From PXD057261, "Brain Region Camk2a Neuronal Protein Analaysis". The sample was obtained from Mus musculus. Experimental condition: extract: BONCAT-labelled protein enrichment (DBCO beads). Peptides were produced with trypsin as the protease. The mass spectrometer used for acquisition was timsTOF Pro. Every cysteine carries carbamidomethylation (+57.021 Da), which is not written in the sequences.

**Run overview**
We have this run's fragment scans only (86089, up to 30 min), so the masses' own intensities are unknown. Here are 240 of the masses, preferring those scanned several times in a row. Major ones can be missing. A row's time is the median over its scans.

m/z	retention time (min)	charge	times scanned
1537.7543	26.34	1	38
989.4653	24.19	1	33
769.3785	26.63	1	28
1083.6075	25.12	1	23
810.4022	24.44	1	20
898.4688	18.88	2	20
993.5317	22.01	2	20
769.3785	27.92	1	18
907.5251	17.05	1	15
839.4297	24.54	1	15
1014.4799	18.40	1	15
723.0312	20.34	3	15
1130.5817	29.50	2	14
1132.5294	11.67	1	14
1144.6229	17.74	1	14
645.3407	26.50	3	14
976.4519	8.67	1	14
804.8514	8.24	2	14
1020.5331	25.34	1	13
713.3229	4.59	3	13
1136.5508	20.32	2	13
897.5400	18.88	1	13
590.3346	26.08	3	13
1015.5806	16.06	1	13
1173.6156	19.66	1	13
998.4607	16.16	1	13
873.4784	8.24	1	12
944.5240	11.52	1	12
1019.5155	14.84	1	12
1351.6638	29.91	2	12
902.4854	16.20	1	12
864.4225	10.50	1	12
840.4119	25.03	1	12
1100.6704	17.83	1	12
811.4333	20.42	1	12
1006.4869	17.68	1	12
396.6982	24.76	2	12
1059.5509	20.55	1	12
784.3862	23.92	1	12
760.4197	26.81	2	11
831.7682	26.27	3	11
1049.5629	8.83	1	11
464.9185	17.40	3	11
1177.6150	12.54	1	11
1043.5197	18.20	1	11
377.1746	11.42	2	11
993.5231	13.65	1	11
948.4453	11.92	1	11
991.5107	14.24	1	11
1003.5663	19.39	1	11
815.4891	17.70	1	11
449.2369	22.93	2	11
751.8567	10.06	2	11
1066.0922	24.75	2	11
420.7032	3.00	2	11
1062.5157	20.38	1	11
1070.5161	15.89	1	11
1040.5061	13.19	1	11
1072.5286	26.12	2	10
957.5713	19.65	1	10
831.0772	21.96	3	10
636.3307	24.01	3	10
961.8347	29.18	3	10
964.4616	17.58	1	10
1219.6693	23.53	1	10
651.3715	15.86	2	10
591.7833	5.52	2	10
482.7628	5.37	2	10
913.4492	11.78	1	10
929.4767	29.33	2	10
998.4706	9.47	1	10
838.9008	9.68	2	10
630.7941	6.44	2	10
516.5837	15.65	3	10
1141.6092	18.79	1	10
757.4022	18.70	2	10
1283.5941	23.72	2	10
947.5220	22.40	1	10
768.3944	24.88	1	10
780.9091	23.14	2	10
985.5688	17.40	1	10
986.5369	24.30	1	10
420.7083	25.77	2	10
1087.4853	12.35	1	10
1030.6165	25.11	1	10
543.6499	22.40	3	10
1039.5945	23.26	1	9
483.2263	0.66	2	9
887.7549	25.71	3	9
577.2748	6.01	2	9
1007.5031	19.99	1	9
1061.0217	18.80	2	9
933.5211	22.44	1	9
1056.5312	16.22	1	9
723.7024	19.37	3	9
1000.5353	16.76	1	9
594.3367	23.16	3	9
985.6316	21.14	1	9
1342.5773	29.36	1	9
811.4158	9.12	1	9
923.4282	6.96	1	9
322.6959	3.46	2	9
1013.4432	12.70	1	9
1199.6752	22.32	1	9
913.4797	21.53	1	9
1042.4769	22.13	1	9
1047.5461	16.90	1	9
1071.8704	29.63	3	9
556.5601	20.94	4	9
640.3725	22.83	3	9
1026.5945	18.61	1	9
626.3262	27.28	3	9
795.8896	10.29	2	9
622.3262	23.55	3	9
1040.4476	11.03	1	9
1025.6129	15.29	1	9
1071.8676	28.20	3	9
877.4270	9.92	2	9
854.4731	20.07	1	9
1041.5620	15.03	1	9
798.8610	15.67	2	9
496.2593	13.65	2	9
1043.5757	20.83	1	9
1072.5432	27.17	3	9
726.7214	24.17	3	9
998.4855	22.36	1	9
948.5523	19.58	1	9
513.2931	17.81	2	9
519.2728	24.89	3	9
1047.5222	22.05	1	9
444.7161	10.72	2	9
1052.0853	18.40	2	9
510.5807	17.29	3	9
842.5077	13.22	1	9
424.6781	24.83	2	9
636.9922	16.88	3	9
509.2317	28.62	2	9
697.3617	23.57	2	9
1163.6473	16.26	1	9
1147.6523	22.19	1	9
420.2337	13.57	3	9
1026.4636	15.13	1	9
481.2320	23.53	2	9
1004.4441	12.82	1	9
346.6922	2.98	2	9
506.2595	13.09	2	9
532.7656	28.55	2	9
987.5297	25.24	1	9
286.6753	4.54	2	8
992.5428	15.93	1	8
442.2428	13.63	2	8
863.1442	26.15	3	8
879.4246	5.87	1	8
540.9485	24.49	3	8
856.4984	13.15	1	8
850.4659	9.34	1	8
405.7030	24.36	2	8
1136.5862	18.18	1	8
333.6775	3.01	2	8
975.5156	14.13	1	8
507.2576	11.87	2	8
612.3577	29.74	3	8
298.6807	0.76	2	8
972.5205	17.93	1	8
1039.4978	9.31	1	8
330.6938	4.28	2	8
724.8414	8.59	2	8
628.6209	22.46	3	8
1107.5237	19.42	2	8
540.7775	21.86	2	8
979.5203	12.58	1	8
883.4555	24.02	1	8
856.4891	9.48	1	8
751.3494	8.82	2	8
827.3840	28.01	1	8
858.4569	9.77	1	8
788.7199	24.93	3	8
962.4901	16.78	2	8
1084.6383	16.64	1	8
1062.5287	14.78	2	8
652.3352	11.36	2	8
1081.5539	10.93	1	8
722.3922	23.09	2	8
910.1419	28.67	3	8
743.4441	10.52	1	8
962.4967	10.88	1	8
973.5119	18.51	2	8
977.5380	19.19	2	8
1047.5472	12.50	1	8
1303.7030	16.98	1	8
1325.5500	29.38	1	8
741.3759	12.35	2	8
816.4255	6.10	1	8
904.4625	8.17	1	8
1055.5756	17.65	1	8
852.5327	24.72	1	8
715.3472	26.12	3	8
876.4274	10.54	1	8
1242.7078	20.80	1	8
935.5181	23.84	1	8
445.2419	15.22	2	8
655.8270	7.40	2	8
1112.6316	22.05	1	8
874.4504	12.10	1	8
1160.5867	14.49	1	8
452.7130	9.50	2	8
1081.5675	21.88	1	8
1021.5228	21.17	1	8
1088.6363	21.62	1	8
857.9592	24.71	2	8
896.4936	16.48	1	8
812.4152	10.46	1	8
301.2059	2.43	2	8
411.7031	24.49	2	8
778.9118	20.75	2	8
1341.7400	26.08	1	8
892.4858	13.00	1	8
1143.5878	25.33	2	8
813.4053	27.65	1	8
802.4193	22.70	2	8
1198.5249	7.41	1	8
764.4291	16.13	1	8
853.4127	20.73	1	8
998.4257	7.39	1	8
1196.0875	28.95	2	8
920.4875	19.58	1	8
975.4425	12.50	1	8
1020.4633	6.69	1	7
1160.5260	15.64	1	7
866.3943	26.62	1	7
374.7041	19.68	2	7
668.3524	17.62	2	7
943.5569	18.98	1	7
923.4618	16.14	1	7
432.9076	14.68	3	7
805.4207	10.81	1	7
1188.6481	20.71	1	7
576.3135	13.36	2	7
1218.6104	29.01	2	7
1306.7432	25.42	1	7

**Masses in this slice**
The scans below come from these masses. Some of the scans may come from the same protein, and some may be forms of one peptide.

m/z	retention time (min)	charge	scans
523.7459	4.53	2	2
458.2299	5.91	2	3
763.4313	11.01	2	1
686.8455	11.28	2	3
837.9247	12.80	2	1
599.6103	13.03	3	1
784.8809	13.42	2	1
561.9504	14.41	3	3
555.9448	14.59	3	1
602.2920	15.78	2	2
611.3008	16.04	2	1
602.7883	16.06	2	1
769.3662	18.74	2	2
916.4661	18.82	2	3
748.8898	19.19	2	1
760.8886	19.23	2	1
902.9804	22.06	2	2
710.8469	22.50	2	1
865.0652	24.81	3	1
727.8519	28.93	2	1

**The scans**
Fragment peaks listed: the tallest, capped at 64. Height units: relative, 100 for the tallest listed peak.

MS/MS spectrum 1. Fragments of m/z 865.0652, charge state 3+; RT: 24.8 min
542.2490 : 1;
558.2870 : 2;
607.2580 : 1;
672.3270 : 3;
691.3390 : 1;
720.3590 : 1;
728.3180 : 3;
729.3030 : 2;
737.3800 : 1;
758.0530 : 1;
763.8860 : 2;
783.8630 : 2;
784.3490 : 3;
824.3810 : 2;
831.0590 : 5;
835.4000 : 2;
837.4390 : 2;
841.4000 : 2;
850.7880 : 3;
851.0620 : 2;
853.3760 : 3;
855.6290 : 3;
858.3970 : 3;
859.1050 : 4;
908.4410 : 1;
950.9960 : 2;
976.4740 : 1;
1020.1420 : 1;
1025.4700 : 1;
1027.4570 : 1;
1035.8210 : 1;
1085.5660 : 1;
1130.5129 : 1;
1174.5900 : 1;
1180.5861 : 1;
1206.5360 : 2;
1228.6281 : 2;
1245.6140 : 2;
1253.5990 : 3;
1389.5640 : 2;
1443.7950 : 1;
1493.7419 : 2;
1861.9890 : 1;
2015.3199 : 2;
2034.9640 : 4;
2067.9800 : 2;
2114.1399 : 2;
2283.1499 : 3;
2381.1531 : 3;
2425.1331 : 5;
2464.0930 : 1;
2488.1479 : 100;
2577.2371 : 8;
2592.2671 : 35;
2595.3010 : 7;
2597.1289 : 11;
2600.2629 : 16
Candidate sequences: {"FFTCTAIGEPESIDW[Trp->Kynurenin]YNPQGEK": "40%", "other": "60%"}
From: Neural cell adhesion molecule 2 (Ncam2, O35136), if the peptide is right
Assignments: 728.3180 b6, 672.3270 y6, 1253.5990 y10, 558.2870 y5, 841.4000 b7, 783.8630 y13^2, 835.4000 y7, 1027.4570 b9, 1025.4700 y8

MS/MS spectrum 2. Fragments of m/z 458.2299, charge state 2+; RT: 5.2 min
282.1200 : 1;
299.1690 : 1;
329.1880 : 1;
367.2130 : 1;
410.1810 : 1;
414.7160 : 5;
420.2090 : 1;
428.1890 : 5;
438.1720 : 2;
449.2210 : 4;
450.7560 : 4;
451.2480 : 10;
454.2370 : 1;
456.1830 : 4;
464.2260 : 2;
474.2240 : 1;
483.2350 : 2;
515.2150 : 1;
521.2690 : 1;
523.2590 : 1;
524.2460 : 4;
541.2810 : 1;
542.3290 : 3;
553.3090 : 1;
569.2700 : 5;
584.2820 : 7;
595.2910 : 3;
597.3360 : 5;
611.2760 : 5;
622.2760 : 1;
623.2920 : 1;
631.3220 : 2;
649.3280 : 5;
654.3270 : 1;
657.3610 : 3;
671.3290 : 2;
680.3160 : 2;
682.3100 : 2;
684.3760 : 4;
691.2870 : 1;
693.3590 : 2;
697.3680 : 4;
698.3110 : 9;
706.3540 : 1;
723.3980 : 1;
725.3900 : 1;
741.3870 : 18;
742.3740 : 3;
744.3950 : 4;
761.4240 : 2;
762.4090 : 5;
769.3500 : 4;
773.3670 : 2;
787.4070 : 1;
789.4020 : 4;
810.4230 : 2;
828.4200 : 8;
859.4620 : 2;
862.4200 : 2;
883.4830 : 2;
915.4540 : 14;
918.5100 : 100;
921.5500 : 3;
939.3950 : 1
Candidate sequences: {"SSGSHLEAK": "99%"}
From: Voltage-gated monoatomic cation channel TMEM109 (Tmem109, Q3UBX0)
Assignments: 741.3870 y7, 915.4540 precursor, 698.3110 b7, 828.4200 y8, 597.3360 y5, 414.7160 y8^2, 569.2700 b6, 428.1890 a5, 684.3760 y6, 449.2210 precursor-18^2, 769.3500 b8, 456.1830 b5, 810.4230 y8-18, 438.1720 b5-18, 282.1200 internal-GSH, 329.1880 y3-18, 299.1690 y5^2

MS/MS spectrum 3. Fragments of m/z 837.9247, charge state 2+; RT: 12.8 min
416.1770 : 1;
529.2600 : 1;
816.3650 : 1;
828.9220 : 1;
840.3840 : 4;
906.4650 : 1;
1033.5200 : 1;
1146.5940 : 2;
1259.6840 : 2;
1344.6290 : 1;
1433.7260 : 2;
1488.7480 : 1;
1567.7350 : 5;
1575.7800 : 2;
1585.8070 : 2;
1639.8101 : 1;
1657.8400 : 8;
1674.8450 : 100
Candidate sequences: {"VSNDIIQSKEDDIKA": "90%"}
From: Neural cell adhesion molecule 2 (Ncam2, O35136)
Assignments: 1674.8450 precursor, 1575.7800 y14, 1585.8070 b14, 1146.5940 y10, 1259.6840 y11, 529.2600 b5, 1488.7480 y13, 1344.6290 b12, 416.1770 b4, 1033.5200 y9, 828.9220 precursor-18^2

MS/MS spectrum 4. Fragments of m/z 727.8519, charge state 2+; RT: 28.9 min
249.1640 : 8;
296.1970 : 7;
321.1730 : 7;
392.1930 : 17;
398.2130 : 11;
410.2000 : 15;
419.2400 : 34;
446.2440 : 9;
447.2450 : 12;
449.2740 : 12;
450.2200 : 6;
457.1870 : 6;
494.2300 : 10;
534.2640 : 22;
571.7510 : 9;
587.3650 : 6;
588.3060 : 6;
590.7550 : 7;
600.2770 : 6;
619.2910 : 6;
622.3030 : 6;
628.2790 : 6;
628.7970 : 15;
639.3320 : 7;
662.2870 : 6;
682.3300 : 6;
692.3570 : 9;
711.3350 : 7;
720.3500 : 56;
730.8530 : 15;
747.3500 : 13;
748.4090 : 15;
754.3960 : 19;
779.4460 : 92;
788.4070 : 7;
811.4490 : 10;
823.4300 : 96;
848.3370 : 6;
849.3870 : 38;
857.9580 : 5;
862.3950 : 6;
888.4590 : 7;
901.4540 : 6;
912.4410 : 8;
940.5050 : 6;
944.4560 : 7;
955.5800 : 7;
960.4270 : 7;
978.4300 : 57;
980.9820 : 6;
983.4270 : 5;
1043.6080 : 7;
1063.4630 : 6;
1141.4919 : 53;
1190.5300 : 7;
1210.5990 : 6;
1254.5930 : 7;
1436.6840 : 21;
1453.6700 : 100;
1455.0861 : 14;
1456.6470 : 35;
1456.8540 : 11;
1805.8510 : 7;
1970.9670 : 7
Candidate sequences: {"LSIYEEWDPFR": "99%"}
From: Rho guanine nucleotide exchange factor TIAM1 (Tiam1, Q60610)
Assignments: 978.4300 y7, 720.3500 y5, 1141.4919 y8, 849.3870 y6, 419.2400 y3, 534.2640 y4, 960.4270 y7-18, 296.1970 b3-18, 588.3060 b5-18

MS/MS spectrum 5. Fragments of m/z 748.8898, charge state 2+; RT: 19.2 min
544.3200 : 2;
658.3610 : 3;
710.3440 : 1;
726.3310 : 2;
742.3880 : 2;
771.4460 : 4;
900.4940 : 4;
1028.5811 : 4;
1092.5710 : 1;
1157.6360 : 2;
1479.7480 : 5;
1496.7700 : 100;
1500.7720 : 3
Candidate sequences: {"[Gln->pyro-Glu]-QEVEKELNALQGR": "99%"}
From: Neuronal pentraxin receptor (Nptxr, Q99J85)
Assignments: 1496.7700 precursor, 1028.5811 y9, 771.4460 y7, 900.4940 y8, 658.3610 y6, 1157.6360 y10, 544.3200 y5, 726.3310 b6

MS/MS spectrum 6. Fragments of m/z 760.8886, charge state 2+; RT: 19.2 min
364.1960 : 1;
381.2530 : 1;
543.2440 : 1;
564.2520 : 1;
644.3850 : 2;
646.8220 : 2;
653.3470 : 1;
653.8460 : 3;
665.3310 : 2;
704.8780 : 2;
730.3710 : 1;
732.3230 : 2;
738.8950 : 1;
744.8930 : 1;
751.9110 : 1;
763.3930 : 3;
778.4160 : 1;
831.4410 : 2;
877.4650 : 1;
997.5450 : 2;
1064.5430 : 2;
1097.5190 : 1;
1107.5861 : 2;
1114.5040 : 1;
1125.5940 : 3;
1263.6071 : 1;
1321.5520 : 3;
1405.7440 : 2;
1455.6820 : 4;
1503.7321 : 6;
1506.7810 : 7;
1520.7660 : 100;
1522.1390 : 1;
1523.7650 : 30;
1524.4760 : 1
Candidate sequences: {"DLVEGFTDAEIRR": "90%"}
From: Chromodomain-helicase-DNA-binding protein 2 (Chd2, E9PZM4)
Assignments: 1520.7660 precursor, 1064.5430 y9, 1405.7440 y12, 665.3310 b12-17^2, 644.3850 y5, 646.8220 y11^2

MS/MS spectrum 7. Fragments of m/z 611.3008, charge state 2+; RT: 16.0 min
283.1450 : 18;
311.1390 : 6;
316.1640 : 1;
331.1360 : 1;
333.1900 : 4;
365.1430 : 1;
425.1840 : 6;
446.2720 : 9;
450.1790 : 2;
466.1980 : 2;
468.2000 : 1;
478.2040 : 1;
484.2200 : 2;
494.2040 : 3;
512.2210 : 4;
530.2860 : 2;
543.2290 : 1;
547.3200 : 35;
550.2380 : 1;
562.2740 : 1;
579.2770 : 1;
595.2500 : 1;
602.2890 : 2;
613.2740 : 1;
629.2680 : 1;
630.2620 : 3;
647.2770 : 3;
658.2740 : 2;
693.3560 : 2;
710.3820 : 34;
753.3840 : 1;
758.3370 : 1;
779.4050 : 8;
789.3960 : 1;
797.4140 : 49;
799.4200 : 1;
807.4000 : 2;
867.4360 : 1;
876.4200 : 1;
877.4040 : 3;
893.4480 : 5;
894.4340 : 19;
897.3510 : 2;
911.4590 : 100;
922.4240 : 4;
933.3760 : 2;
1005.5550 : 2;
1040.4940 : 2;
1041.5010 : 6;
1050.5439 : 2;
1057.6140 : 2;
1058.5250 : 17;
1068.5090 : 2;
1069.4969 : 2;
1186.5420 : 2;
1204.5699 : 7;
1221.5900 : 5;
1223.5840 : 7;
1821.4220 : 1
Candidate sequences: {"YFNSYTLTGR": "99%"}
From: ATP synthase F(0) complex subunit k, mitochondrial (Atp5mk, Q78IK2)
Assignments: 911.4590 y8, 797.4140 y7, 547.3200 y5, 710.3820 y6, 894.4340 y8-17, 283.1450 a2, 1058.5250 y9, 446.2720 y4, 779.4050 y7-18, 425.1840 b3, 311.1390 b2, 1041.5010 y9-17, 1221.5900 precursor, 893.4480 y8-18, 333.1900 y3, 494.2040 b4-18, 602.2890 precursor-18^2, 693.3560 y6-17, 316.1640 y3-17, 365.1430 internal-NSY

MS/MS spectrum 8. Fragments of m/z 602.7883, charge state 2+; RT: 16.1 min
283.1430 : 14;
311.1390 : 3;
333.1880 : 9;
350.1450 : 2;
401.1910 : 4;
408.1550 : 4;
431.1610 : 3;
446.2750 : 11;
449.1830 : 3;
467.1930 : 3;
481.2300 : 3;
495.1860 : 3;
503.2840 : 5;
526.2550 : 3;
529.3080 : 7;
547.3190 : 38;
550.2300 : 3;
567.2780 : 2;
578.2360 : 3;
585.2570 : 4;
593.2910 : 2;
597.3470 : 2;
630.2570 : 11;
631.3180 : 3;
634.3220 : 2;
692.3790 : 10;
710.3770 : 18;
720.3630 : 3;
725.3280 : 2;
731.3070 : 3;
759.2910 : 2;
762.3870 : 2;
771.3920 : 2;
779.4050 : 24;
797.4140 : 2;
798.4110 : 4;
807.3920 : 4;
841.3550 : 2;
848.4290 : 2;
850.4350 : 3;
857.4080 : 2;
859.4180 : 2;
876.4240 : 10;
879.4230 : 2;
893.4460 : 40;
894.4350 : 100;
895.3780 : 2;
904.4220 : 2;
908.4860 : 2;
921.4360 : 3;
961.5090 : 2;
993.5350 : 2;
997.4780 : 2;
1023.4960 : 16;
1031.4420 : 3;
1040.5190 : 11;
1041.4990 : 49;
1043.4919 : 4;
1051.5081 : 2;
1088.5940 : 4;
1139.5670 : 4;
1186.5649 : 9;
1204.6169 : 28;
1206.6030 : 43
Compared with scan 7, this peptide measures about 17.02 Da lighter. The peaks in common include that scan's b2, y3, y4, y5, y6 and y7. Shifted by that mass: that scan's b3 to 408.1550, y8 to 894.4350, y9 to 1041.4990.
Candidate sequences: {"YFN[Ammonia-loss]SYTLTGR": "90%"}
From: ATP synthase F(0) complex subunit k, mitochondrial (Atp5mk, Q78IK2)
Assignments: 894.4350 y8, 1041.4990 y9, 547.3190 y5, 779.4050 y7-18, 710.3770 y6, 1023.4960 y9-18, 283.1430 a2, 446.2750 y4, 876.4240 y8-18, 333.1880 y3, 529.3080 y5-18, 408.1550 b3, 311.1390 b2, 467.1930 a4, 495.1860 b4, 731.3070 a6, 797.4140 y7, 759.2910 b6

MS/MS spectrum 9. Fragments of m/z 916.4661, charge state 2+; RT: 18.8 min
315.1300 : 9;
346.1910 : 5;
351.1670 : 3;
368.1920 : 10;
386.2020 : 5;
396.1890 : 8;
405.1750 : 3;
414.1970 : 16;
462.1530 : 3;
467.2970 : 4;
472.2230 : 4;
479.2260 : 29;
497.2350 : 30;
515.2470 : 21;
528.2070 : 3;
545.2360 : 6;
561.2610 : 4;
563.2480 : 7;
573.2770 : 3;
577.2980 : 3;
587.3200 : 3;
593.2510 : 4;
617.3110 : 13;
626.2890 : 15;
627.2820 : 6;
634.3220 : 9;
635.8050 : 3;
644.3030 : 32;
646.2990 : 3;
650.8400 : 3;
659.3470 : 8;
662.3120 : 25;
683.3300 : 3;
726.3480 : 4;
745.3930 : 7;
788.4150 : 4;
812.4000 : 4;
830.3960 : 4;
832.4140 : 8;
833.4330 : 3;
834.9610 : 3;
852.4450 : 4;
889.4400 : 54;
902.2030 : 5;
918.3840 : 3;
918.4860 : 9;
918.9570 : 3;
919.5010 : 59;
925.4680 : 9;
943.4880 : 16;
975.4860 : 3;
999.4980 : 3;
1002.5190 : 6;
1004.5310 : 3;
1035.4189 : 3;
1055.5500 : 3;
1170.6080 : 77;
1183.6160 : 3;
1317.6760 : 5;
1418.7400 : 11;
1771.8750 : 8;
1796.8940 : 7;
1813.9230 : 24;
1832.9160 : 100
Candidate sequences: {"EQGVTFPAIGSQAAEQAK": "90%"}
From: Signal transducing adapter molecule 1 (Stam, P70297)
Assignments: 1170.6080 y12, 889.4400 y9, 644.3030 b6-18, 497.2350 b5-18, 662.3120 b6, 515.2470 b5, 943.4880 b9, 414.1970 b4, 1418.7400 y14, 315.1300 b3, 634.3220 a6, 925.4680 b9-18, 659.3470 y13^2, 396.1890 b4-18, 832.4140 y8, 745.3930 y7, 1002.5190 y10, 1317.6760 y13, 386.2020 a4, 812.4000 b8-18, 830.3960 b8, 1055.5500 y11-18, 577.2980 y12-17^2

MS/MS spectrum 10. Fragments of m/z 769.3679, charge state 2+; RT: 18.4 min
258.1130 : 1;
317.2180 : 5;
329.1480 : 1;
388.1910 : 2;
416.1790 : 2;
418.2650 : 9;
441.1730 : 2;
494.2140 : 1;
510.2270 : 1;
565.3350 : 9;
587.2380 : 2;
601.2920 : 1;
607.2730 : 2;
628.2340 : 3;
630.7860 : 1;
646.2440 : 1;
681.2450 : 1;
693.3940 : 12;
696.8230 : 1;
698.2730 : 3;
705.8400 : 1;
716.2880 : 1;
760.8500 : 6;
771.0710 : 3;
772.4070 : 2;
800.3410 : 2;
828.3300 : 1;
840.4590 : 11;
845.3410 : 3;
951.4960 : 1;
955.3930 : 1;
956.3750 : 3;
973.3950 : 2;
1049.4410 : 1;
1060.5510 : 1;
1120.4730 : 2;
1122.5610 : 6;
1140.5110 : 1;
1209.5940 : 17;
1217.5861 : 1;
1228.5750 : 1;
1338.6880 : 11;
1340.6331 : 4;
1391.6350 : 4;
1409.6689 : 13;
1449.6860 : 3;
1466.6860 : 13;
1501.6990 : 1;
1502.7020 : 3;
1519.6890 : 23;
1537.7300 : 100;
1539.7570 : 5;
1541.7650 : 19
Candidate sequences: {"AGAESD[Dehydrated]GQFQFTGIK": "85%", "other": "15%"}
From: ATP synthase F(0) complex subunit k, mitochondrial (Atp5mk, Q78IK2)
Assignments: 1537.7300 precursor, 1209.5940 y11, 1466.6860 y14, 1409.6689 y13, 693.3940 y6, 840.4590 y7, 418.2650 y4, 565.3350 y5, 760.8500 precursor-17^2, 1122.5610 y10, 317.2180 y3, 1391.6350 b14, 1449.6860 y14-17, 845.3410 b9, 956.3750 b10-17, 698.2730 b8, 973.3950 b10, 416.1790 b5, 1120.4730 b11, 329.1480 b4, 828.3300 b9-17, 681.2450 b8-17, 951.4960 y8-17, 696.8230 y13-17^2, 955.3930 b10-18

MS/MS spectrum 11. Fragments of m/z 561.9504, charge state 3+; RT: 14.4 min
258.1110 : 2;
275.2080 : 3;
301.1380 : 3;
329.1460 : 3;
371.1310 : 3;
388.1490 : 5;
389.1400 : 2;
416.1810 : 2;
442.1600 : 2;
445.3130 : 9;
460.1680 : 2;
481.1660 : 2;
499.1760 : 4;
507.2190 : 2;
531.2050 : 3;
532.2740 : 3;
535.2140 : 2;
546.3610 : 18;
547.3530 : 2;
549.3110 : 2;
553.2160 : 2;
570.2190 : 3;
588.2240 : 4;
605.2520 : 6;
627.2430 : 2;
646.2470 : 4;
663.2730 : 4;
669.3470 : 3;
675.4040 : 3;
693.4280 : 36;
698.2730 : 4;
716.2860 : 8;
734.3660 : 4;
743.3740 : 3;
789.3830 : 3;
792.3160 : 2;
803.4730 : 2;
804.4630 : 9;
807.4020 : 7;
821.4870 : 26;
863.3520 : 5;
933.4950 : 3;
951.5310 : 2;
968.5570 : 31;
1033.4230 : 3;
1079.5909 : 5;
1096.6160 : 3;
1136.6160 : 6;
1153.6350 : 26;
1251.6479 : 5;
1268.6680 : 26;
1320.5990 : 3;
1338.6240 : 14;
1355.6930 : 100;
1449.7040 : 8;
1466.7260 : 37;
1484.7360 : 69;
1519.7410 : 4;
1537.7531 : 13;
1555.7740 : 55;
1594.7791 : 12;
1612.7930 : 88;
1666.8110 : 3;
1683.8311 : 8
Relative to scan 10, the neutral mass is about 146.11 Da heavier. The peaks in common include that scan's b4 and b5. Moved by the same mass: that scan's y10 to 1268.6680 (y11 here), y11 to 1355.6930 (y12 here), y13 to 1555.7740 (y14 here), y14 to 1612.7930 (y15 here).
Candidate sequences: {"AGAESDGQFQFTGIKK": "99%"}
From: ATP synthase F(0) complex subunit k, mitochondrial (Atp5mk, Q78IK2)
Assignments: 1355.6930 y12, 1612.7930 y15, 1484.7360 y13, 1555.7740 y14, 1466.7260 y13-18, 693.4280 y6, 968.5570 y8, 1268.6680 y11, 821.4870 y7, 1153.6350 y10, 546.3610 y5, 1594.7791 y15-18, 445.3130 y4, 804.4630 y7-17, 716.2860 b8, 1683.8311 precursor, 1136.6160 y10-17, 863.3520 b9, 1079.5909 y9-17, 1251.6479 y11-17, 388.1490 internal-SDGQ, 698.2730 b8-18, 588.2240 b7, 734.3660 y13-17^2, 669.3470 y12-18^2, 275.2080 y2, 570.2190 b7-18, 329.1460 b4, 531.2050 b6, 1096.6160 y9, 803.4730 y7-18, 416.1810 b5, 951.5310 y8-17

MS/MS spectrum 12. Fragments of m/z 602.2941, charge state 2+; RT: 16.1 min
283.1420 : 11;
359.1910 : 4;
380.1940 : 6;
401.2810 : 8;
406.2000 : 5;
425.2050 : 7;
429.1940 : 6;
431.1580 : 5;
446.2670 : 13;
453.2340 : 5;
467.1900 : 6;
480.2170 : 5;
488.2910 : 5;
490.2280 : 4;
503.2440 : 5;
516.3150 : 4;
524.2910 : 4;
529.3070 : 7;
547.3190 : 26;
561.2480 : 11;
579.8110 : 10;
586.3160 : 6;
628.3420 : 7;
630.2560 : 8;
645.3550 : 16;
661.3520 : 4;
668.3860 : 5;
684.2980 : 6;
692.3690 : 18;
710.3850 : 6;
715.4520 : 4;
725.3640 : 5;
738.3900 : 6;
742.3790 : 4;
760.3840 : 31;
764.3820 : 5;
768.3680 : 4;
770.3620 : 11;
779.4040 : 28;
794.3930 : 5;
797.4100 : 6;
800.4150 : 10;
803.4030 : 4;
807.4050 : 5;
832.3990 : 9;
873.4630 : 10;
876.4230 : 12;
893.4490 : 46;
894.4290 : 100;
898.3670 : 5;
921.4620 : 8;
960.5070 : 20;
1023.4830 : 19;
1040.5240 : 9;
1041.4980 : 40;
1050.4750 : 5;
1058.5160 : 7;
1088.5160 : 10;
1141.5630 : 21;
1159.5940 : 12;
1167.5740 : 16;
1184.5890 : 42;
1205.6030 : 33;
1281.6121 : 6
Candidate sequences: not identified

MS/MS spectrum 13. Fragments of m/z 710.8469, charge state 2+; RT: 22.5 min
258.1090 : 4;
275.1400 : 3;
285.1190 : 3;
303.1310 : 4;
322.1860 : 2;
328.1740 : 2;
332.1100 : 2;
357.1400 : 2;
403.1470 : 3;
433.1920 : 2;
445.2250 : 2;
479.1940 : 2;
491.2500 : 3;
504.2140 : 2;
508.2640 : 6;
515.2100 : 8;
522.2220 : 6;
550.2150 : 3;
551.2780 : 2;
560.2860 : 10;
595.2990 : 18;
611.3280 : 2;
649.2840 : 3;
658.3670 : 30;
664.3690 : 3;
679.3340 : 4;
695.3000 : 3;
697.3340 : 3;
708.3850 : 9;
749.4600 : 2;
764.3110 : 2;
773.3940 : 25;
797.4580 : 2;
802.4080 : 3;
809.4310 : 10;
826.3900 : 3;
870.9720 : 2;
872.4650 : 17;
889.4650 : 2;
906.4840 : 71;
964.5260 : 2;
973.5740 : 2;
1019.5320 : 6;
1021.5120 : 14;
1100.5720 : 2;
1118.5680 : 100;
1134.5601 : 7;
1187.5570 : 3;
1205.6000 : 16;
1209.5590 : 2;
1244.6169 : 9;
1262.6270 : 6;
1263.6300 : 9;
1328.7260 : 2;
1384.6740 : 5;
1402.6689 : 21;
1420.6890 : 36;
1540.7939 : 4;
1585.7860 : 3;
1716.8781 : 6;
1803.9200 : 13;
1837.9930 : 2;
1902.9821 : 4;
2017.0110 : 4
Candidate sequences: {"ASGSPDPTISWFR": "99%"}
From: Neural cell adhesion molecule 2 (Ncam2, O35136)
Assignments: 1118.5680 y9, 906.4840 y7, 1420.6890 precursor, 595.2990 y4, 1205.6000 y10, 1021.5120 y8, 809.4310 y6, 1244.6169 y11-18, 708.3850 y5, 515.2100 b6, 1262.6270 y11, 508.2640 y3, 303.1310 b4, 285.1190 b4-18, 695.3000 b8-18, 826.3900 b9, 551.2780 y9-17^2, 889.4650 y7-17, 1100.5720 y9-18, 322.1860 y2, 357.1400 internal-GSPD, 445.2250 y7-17^2
Likely co-fragmented peptide: ASEDFVDPWTVR, 2+, precursor 711.34. Ions: 403.1470 b4, 550.2150 b5, 649.2840 b6, 658.3670 y5, 764.3110 b7, 773.3940 y6, 872.4650 y7, 1019.5320 y8, 1134.5601 y9

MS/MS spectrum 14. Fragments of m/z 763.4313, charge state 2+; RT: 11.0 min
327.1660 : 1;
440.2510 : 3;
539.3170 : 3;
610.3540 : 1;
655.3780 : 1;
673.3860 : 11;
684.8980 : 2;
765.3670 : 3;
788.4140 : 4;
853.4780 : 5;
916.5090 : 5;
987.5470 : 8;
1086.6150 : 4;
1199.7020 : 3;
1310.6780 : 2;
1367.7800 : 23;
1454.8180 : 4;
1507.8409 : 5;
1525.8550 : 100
Candidate sequences: {"ASPALVAKDPGTVATK": "99%"}
From: Signal transducing adapter molecule 1 (Stam, P70297)
Assignments: 1525.8550 precursor, 1367.7800 y14, 673.3860 y7, 987.5470 y10, 853.4780 b9, 916.5090 y9, 788.4140 y8, 1086.6150 y11, 1454.8180 y15, 539.3170 b6, 440.2510 b5, 1199.7020 y12, 610.3540 b7, 327.1660 b4, 655.3780 y7-18

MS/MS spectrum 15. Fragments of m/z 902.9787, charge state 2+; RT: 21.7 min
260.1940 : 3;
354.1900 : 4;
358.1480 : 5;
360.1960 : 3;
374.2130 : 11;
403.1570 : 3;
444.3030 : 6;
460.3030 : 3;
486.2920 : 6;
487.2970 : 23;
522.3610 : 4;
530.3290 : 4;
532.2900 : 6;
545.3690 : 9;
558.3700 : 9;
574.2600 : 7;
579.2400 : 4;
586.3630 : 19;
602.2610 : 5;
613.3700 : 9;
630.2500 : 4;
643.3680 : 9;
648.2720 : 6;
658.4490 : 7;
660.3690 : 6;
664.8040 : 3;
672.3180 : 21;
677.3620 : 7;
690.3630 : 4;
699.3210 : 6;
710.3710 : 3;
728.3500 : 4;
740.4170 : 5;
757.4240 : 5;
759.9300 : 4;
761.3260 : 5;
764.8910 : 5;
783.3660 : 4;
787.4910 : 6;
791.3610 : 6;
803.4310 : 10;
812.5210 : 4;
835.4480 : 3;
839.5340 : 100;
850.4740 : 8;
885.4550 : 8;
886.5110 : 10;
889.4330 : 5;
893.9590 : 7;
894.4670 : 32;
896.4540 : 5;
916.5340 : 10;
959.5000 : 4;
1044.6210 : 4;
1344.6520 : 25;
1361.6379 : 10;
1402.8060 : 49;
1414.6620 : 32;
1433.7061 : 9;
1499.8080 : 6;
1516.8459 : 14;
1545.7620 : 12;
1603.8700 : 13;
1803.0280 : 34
Candidate sequences: {"SNSNPFNKEELTAILK": "99%"}
From: Chromodomain-helicase-DNA-binding protein 2 (Chd2, E9PZM4)
Assignments: 1402.8060 y12, 1414.6620 b13-18, 894.4670 precursor-17^2, 672.3180 b12-18^2, 1516.8459 y13, 1603.8700 y14, 1545.7620 b14, 1361.6379 b12, 916.5340 y8, 545.3690 y5, 574.2600 b10^2, 658.4490 y6, 893.9590 precursor-18^2, 1499.8080 y13-17, 787.4910 y7, 761.3260 b7, 889.4330 b8, 1044.6210 y9, 630.2500 b6-17, 403.1570 b4, 260.1940 y2

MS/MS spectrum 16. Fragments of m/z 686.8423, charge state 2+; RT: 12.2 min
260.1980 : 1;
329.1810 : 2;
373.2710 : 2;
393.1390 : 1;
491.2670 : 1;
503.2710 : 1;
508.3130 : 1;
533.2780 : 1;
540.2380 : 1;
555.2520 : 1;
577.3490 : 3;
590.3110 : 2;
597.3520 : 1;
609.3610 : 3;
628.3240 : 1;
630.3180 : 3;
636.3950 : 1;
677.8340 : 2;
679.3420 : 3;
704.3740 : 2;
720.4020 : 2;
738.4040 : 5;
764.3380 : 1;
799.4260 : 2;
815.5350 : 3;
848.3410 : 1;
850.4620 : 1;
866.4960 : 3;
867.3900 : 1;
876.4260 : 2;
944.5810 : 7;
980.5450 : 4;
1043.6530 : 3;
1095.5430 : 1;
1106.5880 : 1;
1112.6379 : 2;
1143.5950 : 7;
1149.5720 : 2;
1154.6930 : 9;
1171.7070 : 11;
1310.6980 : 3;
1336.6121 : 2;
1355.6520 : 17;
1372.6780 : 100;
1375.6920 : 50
Candidate sequences: {"NDYNKETFTLK": "90%"}
From: Muskelin (Mkln1, O89050)
Assignments: 1372.6780 precursor, 1143.5950 y9, 738.4040 y6, 980.5450 y8, 866.4960 y7, 609.3610 y5, 677.8340 precursor-18^2, 720.4020 y6-18, 393.1390 b3, 260.1980 y2, 508.3130 y4, 848.3410 b7-17

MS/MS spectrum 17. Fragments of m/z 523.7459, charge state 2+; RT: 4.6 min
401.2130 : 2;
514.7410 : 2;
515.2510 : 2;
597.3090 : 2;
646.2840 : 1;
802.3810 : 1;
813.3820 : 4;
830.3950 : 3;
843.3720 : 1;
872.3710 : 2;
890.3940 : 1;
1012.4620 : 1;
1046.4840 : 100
Candidate sequences: {"SESEGRPER": "90%"}
From: Rho guanine nucleotide exchange factor TIAM1 (Tiam1, Q60610)
Assignments: 1046.4840 precursor, 813.3820 y7-17, 830.3950 y7, 872.3710 b8, 514.7410 precursor-18^2, 401.2130 y3, 597.3090 y5-17, 646.2840 b6

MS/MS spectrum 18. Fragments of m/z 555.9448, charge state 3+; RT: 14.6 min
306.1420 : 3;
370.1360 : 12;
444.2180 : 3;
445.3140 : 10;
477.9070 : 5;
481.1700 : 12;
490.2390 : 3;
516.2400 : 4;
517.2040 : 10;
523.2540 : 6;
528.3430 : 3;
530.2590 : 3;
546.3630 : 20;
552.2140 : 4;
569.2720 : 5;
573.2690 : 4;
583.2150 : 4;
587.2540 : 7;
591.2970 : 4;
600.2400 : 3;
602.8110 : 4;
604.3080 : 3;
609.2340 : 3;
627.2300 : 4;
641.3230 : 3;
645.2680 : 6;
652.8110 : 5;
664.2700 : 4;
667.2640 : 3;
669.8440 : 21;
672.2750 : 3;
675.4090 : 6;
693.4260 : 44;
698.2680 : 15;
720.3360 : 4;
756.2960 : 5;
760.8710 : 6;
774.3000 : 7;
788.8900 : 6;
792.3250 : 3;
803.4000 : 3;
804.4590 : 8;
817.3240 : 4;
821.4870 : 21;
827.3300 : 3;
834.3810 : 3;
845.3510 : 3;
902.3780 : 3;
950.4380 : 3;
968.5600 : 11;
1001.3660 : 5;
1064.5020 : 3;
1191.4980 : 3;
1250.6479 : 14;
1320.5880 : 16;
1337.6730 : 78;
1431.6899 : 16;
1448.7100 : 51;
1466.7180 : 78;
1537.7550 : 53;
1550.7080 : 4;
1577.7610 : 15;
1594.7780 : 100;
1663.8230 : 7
Against scan 11, the neutral mass is about 18.02 Da lighter. Recurring here: that scan's y4, y5, y6, y7 and y8. Shifted by that mass: scan 11's b8 to 698.2680, b9 to 845.3510, y11 to 1250.6479, y12 to 1337.6730, y13 to 1466.7180.
Candidate sequences: {"AGAESD[Dehydrated]GQFQFTGIKK": "80%", "AGAES[Dehydrated]DGQFQFTGIKK": "5%", "other": "15%"}
From: ATP synthase F(0) complex subunit k, mitochondrial (Atp5mk, Q78IK2)
Assignments, assuming the first: 1594.7780 y15, 1337.6730 y12, 1466.7180 y13, 1537.7550 y14, 1448.7100 y13-18, 693.4260 y6, 821.4870 y7, 546.3630 y5, 698.2680 b8, 1577.7610 y15-17, 1250.6479 y11, 370.1360 internal-SD[Dehydrated]GQ, 968.5600 y8, 445.3140 y4, 804.4590 y7-17, 760.8710 y14-17^2, 675.4090 y6-18, 788.8900 y15-18^2, 552.2140 b7-18, 827.3300 b9-18, 306.1420 internal-FTG, 845.3510 b9, 528.3430 y5-18

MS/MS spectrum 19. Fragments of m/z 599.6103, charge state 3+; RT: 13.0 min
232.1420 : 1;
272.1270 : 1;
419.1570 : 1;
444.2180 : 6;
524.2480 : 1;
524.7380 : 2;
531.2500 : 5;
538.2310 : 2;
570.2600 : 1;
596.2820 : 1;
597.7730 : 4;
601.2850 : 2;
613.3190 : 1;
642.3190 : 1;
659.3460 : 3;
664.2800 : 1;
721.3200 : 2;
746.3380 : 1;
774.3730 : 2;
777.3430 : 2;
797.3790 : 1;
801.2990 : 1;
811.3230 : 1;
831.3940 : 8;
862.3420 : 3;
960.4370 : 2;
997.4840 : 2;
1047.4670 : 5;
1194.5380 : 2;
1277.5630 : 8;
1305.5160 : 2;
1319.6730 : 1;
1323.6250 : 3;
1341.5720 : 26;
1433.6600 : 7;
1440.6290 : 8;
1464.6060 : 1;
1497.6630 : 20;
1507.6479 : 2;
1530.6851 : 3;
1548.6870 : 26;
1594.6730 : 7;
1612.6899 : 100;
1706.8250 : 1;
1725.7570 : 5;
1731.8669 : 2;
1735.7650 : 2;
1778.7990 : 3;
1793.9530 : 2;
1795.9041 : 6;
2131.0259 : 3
Candidate sequences: {"AIDGVM[Oxidation]FSEGDKSPDGR": "99%"}
From: Neural cell adhesion molecule 2 (Ncam2, O35136)
Assignments: 1612.6899 y15, 1341.5720 y12, 1548.6870 y15-64, 1497.6630 y14, 1440.6290 y13, 831.3940 y8, 1594.6730 y15-18, 1433.6600 y14-64, 444.2180 y4, 1047.4670 y10, 531.2500 y5, 597.7730 y11^2, 659.3460 y6, 960.4370 y9, 538.2310 y15^3, 774.3730 y7, 1194.5380 y11, 419.1570 internal-DGVM[Oxidation], 642.3190 y6-17, 232.1420 y2

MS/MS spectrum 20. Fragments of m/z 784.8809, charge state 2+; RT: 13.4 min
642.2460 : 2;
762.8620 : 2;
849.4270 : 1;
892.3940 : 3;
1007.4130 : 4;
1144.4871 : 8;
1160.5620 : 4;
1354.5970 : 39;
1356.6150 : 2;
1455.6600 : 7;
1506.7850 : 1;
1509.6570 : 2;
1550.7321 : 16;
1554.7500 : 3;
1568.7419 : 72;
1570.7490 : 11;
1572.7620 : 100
Candidate sequences: {"LTPIHDHIFCCR": "99%"}
From: Proteasome subunit beta type-6 (Psmb6, Q60692)
Assignments: 1568.7419 precursor, 1354.5970 y10, 1144.4871 y8, 1455.6600 y11, 1007.4130 y7, 892.3940 y6, 642.2460 y4

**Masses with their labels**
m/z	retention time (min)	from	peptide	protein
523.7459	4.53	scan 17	SESEGRPER	Tiam1
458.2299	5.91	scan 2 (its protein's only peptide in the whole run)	SSGSHLEAK	Tmem109 (rests on one peptide)
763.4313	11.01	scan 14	ASPALVAKDPGTVATK	Stam
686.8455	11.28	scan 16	NDYNKETFTLK	Mkln1
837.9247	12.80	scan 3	VSNDIIQSKEDDIKA	Ncam2
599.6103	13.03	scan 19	AIDGVM[Oxidation]FSEGDKSPDGR	Ncam2
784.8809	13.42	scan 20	LTPIHDHIFCCR	Psmb6
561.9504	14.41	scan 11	AGAESDGQFQFTGIKK	Atp5mk
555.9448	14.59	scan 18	AGAESD[Dehydrated]GQFQFTGIKK (site uncertain)	Atp5mk
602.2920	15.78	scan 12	no label	-
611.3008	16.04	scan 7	YFNSYTLTGR	Atp5mk
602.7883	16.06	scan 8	YFN[Ammonia-loss]SYTLTGR	Atp5mk
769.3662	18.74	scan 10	AGAESD[Dehydrated]GQFQFTGIK	Atp5mk
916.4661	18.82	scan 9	EQGVTFPAIGSQAAEQAK	Stam
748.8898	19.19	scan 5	[Gln->pyro-Glu]-QEVEKELNALQGR	Nptxr
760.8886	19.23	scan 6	DLVEGFTDAEIRR	Chd2
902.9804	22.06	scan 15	SNSNPFNKEELTAILK	Chd2
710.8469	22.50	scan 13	ASGSPDPTISWFR	Ncam2
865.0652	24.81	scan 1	FFTCTAIGEPESIDW[Trp->Kynurenin]YNPQGEK (only a guess)	Ncam2, if the peptide is right
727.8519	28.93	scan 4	LSIYEEWDPFR	Tiam1

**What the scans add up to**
- Scans 3, 13 and 19: 3 peptides of Neural cell adhesion molecule 2 (Ncam2, O35136). These scans cover residues 234-246, 337-353 and 823-837 of its 837 residues. Scan 1 may belong here too.
- Scans 4 and 17: 2 peptides of Rho guanine nucleotide exchange factor TIAM1 (Tiam1, Q60610). These scans cover residues 1320-1330 and 1363-1371 of its 1591 residues.
- Scans 6 and 15: 2 peptides of Chromodomain-helicase-DNA-binding protein 2 (Chd2, E9PZM4). These scans cover residues 958-973 and 1126-1138 of its 1827 residues.
- Scans 7, 8, 10, 11 and 18: 3 peptides of ATP synthase F(0) complex subunit k, mitochondrial (Atp5mk, Q78IK2). These scans cover residues 2-27 of its 58 residues.
- Scans 9 and 14: 2 peptides of Signal transducing adapter molecule 1 (Stam, P70297). These scans cover residues 137-170 of its 548 residues.